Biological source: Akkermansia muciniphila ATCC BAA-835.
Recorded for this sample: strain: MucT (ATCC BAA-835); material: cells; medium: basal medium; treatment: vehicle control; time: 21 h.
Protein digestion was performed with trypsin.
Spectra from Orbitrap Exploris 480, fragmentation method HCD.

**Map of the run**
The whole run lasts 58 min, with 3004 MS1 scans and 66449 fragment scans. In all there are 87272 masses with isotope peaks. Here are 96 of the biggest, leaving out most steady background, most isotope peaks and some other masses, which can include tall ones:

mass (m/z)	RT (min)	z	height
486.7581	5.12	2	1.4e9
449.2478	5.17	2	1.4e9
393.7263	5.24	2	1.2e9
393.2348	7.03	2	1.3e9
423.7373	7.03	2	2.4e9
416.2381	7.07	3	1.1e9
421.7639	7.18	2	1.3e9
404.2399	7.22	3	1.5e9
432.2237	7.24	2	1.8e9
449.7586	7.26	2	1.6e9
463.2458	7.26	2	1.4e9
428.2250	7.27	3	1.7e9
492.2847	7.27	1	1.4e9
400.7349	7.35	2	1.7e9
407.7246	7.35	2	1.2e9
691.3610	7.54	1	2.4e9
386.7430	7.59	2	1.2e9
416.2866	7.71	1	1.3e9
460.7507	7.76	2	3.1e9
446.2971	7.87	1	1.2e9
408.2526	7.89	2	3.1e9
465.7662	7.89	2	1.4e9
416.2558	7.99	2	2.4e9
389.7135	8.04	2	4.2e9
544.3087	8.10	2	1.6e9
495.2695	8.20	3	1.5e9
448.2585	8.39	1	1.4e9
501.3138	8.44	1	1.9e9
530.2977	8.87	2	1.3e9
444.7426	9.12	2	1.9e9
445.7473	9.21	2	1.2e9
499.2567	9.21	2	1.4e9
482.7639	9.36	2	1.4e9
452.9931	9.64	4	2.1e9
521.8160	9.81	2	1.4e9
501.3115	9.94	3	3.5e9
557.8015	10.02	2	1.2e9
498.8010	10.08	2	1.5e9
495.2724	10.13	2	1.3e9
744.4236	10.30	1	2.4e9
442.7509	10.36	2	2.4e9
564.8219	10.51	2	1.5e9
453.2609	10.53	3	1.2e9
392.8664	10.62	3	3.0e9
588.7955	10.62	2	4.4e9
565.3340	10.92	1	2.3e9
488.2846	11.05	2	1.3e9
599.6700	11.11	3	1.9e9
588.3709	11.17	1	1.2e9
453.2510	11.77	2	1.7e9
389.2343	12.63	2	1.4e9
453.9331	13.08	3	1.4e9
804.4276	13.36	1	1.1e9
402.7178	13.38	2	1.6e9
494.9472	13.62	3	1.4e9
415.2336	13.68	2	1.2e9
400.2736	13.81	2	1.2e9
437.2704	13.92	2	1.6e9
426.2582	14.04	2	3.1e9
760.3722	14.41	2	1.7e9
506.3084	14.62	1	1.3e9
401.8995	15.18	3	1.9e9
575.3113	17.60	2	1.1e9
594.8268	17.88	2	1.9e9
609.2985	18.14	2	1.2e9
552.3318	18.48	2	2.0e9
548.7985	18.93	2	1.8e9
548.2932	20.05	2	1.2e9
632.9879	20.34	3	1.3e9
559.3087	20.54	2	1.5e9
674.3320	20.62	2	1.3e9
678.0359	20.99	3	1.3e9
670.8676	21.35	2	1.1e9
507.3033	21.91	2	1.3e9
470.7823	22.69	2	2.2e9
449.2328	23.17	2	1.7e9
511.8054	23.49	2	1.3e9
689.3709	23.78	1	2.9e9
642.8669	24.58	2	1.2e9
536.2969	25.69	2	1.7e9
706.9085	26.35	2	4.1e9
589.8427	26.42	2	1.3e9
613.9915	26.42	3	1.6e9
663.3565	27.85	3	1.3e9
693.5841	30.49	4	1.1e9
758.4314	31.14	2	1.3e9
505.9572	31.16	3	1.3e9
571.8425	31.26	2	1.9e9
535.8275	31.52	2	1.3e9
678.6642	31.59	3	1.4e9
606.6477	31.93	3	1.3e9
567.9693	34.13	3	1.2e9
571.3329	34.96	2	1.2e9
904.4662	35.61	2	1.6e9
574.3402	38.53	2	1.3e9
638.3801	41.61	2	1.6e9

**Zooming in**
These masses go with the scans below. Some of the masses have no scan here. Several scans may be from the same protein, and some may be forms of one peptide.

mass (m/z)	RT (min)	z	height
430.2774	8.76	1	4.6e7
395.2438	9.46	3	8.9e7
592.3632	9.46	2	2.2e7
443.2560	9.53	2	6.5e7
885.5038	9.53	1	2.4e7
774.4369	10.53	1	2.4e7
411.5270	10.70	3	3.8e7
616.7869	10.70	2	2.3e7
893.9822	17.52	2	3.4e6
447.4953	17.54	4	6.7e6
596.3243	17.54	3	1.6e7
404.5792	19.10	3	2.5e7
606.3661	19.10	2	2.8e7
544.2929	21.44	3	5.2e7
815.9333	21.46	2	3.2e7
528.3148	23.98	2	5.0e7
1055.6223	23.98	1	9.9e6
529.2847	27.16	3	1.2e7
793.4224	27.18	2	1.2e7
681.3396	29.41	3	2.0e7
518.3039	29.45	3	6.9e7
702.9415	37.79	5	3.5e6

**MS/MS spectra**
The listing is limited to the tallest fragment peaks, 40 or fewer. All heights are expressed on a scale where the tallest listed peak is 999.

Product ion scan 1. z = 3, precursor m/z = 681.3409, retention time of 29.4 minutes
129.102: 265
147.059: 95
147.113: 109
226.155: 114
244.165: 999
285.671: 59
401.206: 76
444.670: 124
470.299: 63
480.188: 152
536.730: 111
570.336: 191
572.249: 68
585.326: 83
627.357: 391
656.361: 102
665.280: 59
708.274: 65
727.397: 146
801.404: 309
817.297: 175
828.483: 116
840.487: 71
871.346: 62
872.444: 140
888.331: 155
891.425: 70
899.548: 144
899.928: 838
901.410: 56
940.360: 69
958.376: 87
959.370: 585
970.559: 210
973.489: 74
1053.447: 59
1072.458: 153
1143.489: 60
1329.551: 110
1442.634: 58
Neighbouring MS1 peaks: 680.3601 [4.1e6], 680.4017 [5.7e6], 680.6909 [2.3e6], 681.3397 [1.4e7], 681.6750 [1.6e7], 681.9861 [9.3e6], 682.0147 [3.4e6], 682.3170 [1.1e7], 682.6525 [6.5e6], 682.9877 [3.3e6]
Proposed sequence: GRDDEEDAALAADLLKDPK
Match probability: 99%
Source protein: Anthranilate synthase (Amuc_1531, B2ULG5)
Labelled peaks:
147.113: y(1)
244.165: y(2)
828.483: y(7)
970.559: y(9)
817.297: b(7)
888.331: b(8)
444.670: b(8)++
959.370: b(9)
480.188: b(9)++
1072.458: b(10)
536.730: b(10)++
1143.489: b(11)
572.249: b(11)++
1329.551: b(13)
665.280: b(13)++
1442.634: b(14)
899.928: b(17)++
129.102: y(1)-H2O
226.155: y(2)-H2O
470.299: internal DLLK

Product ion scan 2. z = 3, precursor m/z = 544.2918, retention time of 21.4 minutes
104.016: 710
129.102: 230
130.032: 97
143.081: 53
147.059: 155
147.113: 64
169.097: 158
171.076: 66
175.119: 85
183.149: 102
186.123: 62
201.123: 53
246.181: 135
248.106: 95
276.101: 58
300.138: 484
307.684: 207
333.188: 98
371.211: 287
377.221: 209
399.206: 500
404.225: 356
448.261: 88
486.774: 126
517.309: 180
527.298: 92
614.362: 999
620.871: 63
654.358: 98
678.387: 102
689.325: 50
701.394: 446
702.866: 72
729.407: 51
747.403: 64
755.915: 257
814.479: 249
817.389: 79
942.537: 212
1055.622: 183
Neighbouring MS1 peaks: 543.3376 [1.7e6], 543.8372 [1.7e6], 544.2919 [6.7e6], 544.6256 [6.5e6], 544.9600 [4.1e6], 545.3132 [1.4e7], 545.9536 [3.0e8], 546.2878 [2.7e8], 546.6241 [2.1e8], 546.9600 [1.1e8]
Proposed sequence: C(+71.04)TDGKLQLSPIAGTR
Match probability: 75%
Also possible: none of these (prob. 25%)
Source protein: Anthranilate synthase (Amuc_1531, B2ULG5), if the peptide is right
Labelled peaks:
175.119: y(1)
333.188: y(3)
404.225: y(4)
517.309: y(5)
614.362: y(6)
307.684: y(6)++
701.394: y(7)
814.479: y(8)
942.537: y(9)
1055.622: y(10)
620.871: y(12)++
678.387: y(13)++
276.101: b(2)
689.325: b(6)
817.389: b(7)
147.059: a(1)
248.106: a(2)
186.123: internal GK
201.123: internal LS

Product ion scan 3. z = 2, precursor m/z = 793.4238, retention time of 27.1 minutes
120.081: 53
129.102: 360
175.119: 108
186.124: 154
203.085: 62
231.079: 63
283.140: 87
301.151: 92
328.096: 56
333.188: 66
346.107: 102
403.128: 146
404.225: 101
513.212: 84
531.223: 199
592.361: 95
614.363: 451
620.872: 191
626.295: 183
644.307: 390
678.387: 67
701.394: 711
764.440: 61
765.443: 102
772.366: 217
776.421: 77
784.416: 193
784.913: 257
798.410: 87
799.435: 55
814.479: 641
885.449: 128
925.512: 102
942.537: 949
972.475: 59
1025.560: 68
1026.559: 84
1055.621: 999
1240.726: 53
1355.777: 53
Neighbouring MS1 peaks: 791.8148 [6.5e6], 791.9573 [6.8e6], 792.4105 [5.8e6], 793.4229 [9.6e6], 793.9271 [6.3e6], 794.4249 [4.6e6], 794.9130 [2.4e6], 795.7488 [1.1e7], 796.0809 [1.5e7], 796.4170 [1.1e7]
Proposed sequence: (+26.02)-CTDGKLQLSPIAGTR
Match probability: 90%
Source protein: Anthranilate synthase (Amuc_1531, B2ULG5)
Labelled peaks:
175.119: y(1)
333.188: y(3)
404.225: y(4)
614.363: y(6)
701.394: y(7)
814.479: y(8)
942.537: y(9)
1055.621: y(10)
592.361: y(11)++
1240.726: y(12)
620.872: y(12)++
678.387: y(13)++
231.079: b(2)
346.107: b(3)
403.128: b(4)
531.223: b(5)
644.307: b(6)
772.366: b(7)
885.449: b(8)
972.475: b(9)
925.512: y(9)-NH3
328.096: b(3)-H2O
513.212: b(5)-H2O
626.295: b(6)-H2O
203.085: a(2)
784.416: prec-H2O++
784.913: prec-NH3++
186.124: internal GK
301.151: internal DGK

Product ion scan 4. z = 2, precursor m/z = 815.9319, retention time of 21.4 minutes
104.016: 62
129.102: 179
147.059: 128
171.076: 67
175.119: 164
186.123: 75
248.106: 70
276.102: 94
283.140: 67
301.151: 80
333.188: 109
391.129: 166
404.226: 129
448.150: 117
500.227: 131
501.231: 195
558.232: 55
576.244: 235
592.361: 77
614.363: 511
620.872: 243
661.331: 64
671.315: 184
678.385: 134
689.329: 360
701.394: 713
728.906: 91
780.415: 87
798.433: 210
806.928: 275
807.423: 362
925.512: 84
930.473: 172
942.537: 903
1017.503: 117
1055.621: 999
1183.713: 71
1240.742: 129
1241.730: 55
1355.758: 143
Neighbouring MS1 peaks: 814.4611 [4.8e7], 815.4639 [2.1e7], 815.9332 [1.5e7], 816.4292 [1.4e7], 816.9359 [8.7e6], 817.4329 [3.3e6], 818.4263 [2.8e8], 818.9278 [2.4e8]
Compared with scan 3, this peptide measures about 45.02 Da heavier. Shared peaks include scan 3's y(6), y(7), y(9), y(10), y(11)++, y(12), y(12)++ and y(13)++. Moved by the same mass: scan 3's b(2) to 276.102, b(3) to 391.129, b(4) to 448.150, b(5) to 576.244, b(6) to 689.329.
Proposed sequence: C(+71.04)TDGKLQLSPIAGTR
Match probability: 90%
Source protein: Anthranilate synthase (Amuc_1531, B2ULG5)
Labelled peaks:
175.119: y(1)
333.188: y(3)
404.226: y(4)
614.363: y(6)
701.394: y(7)
942.537: y(9)
1055.621: y(10)
1183.713: y(11)
592.361: y(11)++
1240.742: y(12)
620.872: y(12)++
1355.758: y(13)
678.385: y(13)++
728.906: y(14)++
276.102: b(2)
391.129: b(3)
448.150: b(4)
576.244: b(5)
689.329: b(6)
930.473: b(8)
1017.503: b(9)
925.512: y(9)-NH3
558.232: b(5)-H2O
671.315: b(6)-H2O
147.059: a(1)
248.106: a(2)
661.331: a(6)
806.928: prec-H2O++
807.423: prec-NH3++
186.123: internal GK
301.151: internal DGK

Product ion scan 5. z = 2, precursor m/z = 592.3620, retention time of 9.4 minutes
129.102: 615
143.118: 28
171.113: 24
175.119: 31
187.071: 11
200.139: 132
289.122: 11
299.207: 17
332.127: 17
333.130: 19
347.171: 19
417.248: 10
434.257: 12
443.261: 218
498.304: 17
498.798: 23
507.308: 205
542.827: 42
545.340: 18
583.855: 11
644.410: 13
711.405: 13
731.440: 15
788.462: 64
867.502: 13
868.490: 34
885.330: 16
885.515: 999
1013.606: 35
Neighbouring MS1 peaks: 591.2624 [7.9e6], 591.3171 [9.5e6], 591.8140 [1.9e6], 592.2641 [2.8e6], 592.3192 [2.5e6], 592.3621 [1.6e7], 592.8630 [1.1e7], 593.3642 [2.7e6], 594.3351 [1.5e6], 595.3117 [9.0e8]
Proposed sequence: VAKPGSVKLER
Match probability: 99%
Source protein: Anthranilate synthase (Amuc_1531, B2ULG5)
Labelled peaks:
175.119: y(1)
417.248: y(3)
545.340: y(4)
644.410: y(5)
731.440: y(6)
788.462: y(7)
885.515: y(8)
443.261: y(8)++
1013.606: y(9)
507.308: y(9)++
542.827: y(10)++
171.113: b(2)
299.207: b(3)
867.502: y(8)-H2O
868.490: y(8)-NH3
434.257: y(8)-H2O++
498.304: y(9)-H2O++
498.798: y(9)-NH3++
143.118: a(2)
200.139: internal AK

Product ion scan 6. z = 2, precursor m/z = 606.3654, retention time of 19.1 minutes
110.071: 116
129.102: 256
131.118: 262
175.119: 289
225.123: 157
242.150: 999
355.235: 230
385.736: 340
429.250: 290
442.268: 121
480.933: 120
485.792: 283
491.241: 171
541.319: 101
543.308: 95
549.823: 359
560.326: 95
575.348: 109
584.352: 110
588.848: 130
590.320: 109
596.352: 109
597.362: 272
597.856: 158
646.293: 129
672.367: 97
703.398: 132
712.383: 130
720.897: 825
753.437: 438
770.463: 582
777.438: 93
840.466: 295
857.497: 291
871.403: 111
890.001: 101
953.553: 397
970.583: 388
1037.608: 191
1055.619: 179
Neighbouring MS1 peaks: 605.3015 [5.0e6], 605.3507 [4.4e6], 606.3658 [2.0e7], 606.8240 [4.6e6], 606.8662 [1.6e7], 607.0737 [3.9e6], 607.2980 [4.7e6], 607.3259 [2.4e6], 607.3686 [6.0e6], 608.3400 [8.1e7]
Proposed sequence: LQLSPIAGTRR
Match probability: 99%
Source protein: Anthranilate synthase (Amuc_1531, B2ULG5)
Labelled peaks:
175.119: y(1)
560.326: y(5)
770.463: y(7)
385.736: y(7)++
857.497: y(8)
429.250: y(8)++
970.583: y(9)
485.792: y(9)++
549.823: y(10)++
242.150: b(2)
355.235: b(3)
442.268: b(4)
1037.608: b(10)
753.437: y(7)-NH3
840.466: y(8)-NH3
953.553: y(9)-NH3
225.123: b(2)-NH3
597.362: prec-H2O++
597.856: prec-NH3++
596.352: internal PIAGTR

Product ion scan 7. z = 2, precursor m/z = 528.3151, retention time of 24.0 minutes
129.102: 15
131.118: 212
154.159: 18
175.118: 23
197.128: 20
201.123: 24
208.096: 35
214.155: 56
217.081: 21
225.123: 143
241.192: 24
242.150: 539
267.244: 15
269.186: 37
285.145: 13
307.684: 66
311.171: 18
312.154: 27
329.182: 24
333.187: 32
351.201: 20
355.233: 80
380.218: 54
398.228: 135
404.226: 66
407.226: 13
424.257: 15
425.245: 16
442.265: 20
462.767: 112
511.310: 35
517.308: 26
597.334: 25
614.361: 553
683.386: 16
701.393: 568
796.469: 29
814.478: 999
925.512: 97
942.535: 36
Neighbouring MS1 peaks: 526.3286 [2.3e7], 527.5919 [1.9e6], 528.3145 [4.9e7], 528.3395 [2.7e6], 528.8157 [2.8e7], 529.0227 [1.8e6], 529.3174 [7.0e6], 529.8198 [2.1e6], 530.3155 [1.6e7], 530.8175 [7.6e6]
Against scan 6, the neutral mass is about 156.10 Da lighter. Recurring here: scan 6's b(2), b(3), b(4) and y(1). Moved by the same mass, divided by the ion's charge: that scan's y(5) to 404.226 (y(4) here), y(7) to 614.361 (y(6) here), y(7)++ to 307.684 (y(6)++ here), y(8) to 701.393 (y(7) here), y(8)++ to 351.201 (y(7)++ here).
Proposed sequence: LQLSPIAGTR
Match probability: 99%
Source protein: Anthranilate synthase (Amuc_1531, B2ULG5)
Labelled peaks:
175.118: y(1)
333.187: y(3)
404.226: y(4)
517.308: y(5)
614.361: y(6)
307.684: y(6)++
701.393: y(7)
351.201: y(7)++
814.478: y(8)
942.535: y(9)
242.150: b(2)
355.233: b(3)
442.265: b(4)
597.334: y(6)-NH3
683.386: y(7)-H2O
796.469: y(8)-H2O
925.512: y(9)-NH3
462.767: y(9)-H2O++
225.123: b(2)-NH3
424.257: b(4)-H2O
214.155: a(2)
201.123: internal LS
311.171: internal QLS-H2O
329.182: internal QLS

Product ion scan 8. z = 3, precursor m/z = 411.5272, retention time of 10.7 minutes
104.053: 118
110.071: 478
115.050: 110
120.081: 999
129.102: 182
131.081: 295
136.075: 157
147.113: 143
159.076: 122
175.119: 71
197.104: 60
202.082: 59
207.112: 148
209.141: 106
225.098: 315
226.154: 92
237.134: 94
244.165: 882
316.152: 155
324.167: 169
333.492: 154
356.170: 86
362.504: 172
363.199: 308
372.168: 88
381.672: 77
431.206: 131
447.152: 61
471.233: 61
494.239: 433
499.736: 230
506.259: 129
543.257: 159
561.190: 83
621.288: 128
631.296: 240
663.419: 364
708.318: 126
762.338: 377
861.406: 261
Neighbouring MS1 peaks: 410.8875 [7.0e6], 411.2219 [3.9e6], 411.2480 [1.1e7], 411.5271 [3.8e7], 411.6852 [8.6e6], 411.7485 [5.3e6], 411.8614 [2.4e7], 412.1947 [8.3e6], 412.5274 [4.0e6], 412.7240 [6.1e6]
Proposed sequence: FSHVMHMTSR
Match probability: 99%
Source protein: Anthranilate synthase (Amuc_1531, B2ULG5)
Labelled peaks:
175.119: y(1)
363.199: y(3)
494.239: y(4)
631.296: y(5)
316.152: y(5)++
762.338: y(6)
381.672: y(6)++
861.406: y(7)
431.206: y(7)++
499.736: y(8)++
333.492: y(8)+++
543.257: y(9)++
362.504: y(9)+++
372.168: b(3)
471.233: b(4)
207.112: a(2)
197.104: internal SH-CO
209.141: internal HV-CO
225.098: internal SH
237.134: internal HV
324.167: internal SHV
104.053: immonium M
110.071: immonium H
120.081: immonium F
Likely co-fragmented peptide: GGSDFDPK, 2+, precursor 411.69. Ions: b(2) 115.050, y(1) 147.113, b(3) 202.082, y(2) 244.165, y(4) 506.259, y(5) 621.288, y(6) 708.318

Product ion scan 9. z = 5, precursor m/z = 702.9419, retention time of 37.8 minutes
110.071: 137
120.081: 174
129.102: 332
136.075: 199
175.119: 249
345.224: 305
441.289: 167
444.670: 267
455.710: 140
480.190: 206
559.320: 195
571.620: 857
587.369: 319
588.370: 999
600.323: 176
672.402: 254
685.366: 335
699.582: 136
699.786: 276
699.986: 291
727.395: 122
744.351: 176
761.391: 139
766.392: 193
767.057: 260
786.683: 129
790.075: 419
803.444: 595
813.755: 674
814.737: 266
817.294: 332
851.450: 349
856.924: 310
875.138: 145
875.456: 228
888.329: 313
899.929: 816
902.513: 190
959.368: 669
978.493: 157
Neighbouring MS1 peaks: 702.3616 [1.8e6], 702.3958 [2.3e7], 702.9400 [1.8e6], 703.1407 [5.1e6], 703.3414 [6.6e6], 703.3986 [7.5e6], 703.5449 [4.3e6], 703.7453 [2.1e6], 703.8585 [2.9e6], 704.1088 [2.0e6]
Relative to scan 1, the neutral mass is about 1468.67 Da heavier. Recurring here: scan 1's b(7), b(8), b(8)++, b(9), b(9)++ and b(17)++.
Proposed sequence: GRDDEEDAALAADLLKDPKECSEHVMLVDLGR
Match probability: 90%
Source protein: Anthranilate synthase (Amuc_1531, B2ULG5)
Labelled peaks:
175.119: y(1)
345.224: y(3)
559.320: y(5)
672.402: y(6)
803.444: y(7)
902.513: y(8)
744.351: y(13)++
856.924: y(15)++
571.620: y(15)+++
978.493: y(17)++
766.392: y(20)+++
790.075: y(21)+++
813.755: y(22)+++
851.450: y(23)+++
817.294: b(7)
888.329: b(8)
444.670: b(8)++
959.368: b(9)
480.190: b(9)++
899.929: b(17)++
110.071: immonium H

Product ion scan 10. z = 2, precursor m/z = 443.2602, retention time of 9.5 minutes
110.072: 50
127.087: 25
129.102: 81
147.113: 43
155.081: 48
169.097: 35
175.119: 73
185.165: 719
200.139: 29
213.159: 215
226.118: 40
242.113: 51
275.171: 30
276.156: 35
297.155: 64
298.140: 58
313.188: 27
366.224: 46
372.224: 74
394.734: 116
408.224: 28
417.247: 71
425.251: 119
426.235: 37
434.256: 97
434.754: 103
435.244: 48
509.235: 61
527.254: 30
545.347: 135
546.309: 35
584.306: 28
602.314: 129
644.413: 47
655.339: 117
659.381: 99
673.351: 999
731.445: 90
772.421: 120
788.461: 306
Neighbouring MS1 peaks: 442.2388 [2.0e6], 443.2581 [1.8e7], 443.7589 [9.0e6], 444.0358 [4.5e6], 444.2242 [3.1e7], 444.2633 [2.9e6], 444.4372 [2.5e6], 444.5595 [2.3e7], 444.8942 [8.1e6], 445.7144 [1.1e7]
Compared with scan 5, this peptide measures about 298.20 Da lighter. Recurring here: scan 5's y(1), y(3), y(4), y(5), y(6) and y(7).
Proposed sequence: PGSVKLER
Match probability: 99%
Source protein: Anthranilate synthase (Amuc_1531, B2ULG5)
Labelled peaks:
175.119: y(1)
417.247: y(3)
545.347: y(4)
644.413: y(5)
731.445: y(6)
366.224: y(6)++
788.461: y(7)
394.734: y(7)++
155.081: b(2)
242.113: b(3)
127.087: a(2)
434.256: prec-H2O++
434.754: prec-NH3++
372.224: internal GSVK

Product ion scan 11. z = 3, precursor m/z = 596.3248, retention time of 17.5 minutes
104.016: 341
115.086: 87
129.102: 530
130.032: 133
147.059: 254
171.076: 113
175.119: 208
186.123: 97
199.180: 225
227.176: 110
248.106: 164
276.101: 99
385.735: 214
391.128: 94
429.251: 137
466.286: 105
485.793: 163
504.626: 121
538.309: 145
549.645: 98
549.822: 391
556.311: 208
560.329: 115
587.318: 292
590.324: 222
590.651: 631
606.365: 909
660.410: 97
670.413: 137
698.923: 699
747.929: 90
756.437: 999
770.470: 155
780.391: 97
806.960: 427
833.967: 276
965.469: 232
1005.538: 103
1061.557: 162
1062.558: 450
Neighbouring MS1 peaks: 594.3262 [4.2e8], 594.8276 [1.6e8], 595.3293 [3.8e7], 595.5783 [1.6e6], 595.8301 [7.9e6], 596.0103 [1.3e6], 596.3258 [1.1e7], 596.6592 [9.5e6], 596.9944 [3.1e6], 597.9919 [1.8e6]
Compared with scan 4, this peptide measures about 156.10 Da heavier. Recurring here: scan 4's b(2), b(3) and y(1). Moved by the same mass, divided by the ion's charge: that scan's y(4) to 560.329 (y(5) here), y(6) to 770.470 (y(7) here), y(11)++ to 670.413 (y(12)++ here), y(12)++ to 698.923 (y(13)++ here), y(13)++ to 756.437 (y(14)++ here).
Proposed sequence: C(+71.04)TDGKLQLSPIAGTRR
Match probability: 90%
Source protein: Anthranilate synthase (Amuc_1531, B2ULG5)
Labelled peaks:
175.119: y(1)
560.329: y(5)
770.470: y(7)
385.735: y(7)++
429.251: y(8)++
485.793: y(9)++
549.822: y(10)++
606.365: y(11)++
670.413: y(12)++
698.923: y(13)++
466.286: y(13)+++
756.437: y(14)++
504.626: y(14)+++
806.960: y(15)++
538.309: y(15)+++
276.101: b(2)
391.128: b(3)
747.929: y(14)-NH3++
147.059: a(1)
248.106: a(2)
590.324: prec-H2O+++
590.651: prec-NH3+++
186.123: internal GK

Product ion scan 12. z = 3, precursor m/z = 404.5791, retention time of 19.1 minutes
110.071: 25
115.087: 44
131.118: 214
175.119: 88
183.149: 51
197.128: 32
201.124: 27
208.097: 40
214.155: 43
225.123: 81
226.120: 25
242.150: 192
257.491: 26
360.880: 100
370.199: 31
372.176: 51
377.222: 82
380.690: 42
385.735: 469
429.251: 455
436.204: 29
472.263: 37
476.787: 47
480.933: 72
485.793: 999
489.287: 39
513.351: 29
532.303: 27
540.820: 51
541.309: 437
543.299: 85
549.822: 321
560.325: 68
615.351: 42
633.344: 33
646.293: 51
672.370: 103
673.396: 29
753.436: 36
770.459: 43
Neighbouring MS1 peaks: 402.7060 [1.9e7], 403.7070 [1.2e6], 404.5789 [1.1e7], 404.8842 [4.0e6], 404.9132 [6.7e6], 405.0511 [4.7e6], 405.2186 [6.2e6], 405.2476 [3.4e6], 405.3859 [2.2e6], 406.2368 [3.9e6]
The same neutral mass as scan 6, at another charge and at about the same time. Shared peaks include that scan's b(2), y(1), y(5), y(7), y(7)++, y(8)++, y(9)++ and y(10)++.
Proposed sequence: LQLSPIAGTRR
Match probability: 99%
Source protein: Anthranilate synthase (Amuc_1531, B2ULG5)
Labelled peaks:
175.119: y(1)
489.287: y(4)
560.325: y(5)
770.459: y(7)
385.735: y(7)++
429.251: y(8)++
485.793: y(9)++
549.822: y(10)++
242.150: b(2)
472.263: y(4)-NH3
543.299: y(5)-NH3
753.436: y(7)-NH3
377.222: y(7)-NH3++
476.787: y(9)-H2O++
540.820: y(10)-H2O++
541.309: y(10)-NH3++
225.123: b(2)-NH3
214.155: a(2)
201.124: internal LS

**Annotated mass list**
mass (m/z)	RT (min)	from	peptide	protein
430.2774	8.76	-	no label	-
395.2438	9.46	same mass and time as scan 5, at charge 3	VAKPGSVKLER	Anthranilate synthase (B2ULG5)
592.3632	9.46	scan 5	VAKPGSVKLER	Anthranilate synthase (B2ULG5)
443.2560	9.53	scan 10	PGSVKLER	Anthranilate synthase (B2ULG5)
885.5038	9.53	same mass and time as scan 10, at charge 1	PGSVKLER	Anthranilate synthase (B2ULG5)
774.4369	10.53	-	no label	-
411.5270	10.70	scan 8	FSHVMHMTSR	Anthranilate synthase (B2ULG5)
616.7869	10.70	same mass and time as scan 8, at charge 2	FSHVMHMTSR	Anthranilate synthase (B2ULG5)
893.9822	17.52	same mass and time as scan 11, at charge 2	C(+71.04)TDGKLQLSPIAGTRR	Anthranilate synthase (B2ULG5)
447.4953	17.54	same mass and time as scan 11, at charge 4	C(+71.04)TDGKLQLSPIAGTRR	Anthranilate synthase (B2ULG5)
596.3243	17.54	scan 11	C(+71.04)TDGKLQLSPIAGTRR	Anthranilate synthase (B2ULG5)
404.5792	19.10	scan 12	LQLSPIAGTRR	Anthranilate synthase (B2ULG5)
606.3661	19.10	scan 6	LQLSPIAGTRR	Anthranilate synthase (B2ULG5)
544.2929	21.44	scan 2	C(+71.04)TDGKLQLSPIAGTR (uncertain)	Anthranilate synthase (B2ULG5), if the peptide is right
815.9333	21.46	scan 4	C(+71.04)TDGKLQLSPIAGTR	Anthranilate synthase (B2ULG5)
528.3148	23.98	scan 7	LQLSPIAGTR	Anthranilate synthase (B2ULG5)
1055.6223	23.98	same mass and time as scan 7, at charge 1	LQLSPIAGTR	Anthranilate synthase (B2ULG5)
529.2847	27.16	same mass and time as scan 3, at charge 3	(+26.02)-CTDGKLQLSPIAGTR	Anthranilate synthase (B2ULG5)
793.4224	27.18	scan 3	(+26.02)-CTDGKLQLSPIAGTR	Anthranilate synthase (B2ULG5)
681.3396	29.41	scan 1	GRDDEEDAALAADLLKDPK	Anthranilate synthase (B2ULG5)
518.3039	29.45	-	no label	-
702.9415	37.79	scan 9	GRDDEEDAALAADLLKDPKECSEHVMLVDLGR	Anthranilate synthase (B2ULG5)

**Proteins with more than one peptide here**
- Scans 1, 3, 4, 5, 6, 7, 8, 9, 10, 11 and 12: 9 peptides of Anthranilate synthase (Amuc_1531, B2ULG5). These scans cover residues 263-278, 280-311, 317-327 and 334-343 of its 463 residues. Scan 2 may belong here too.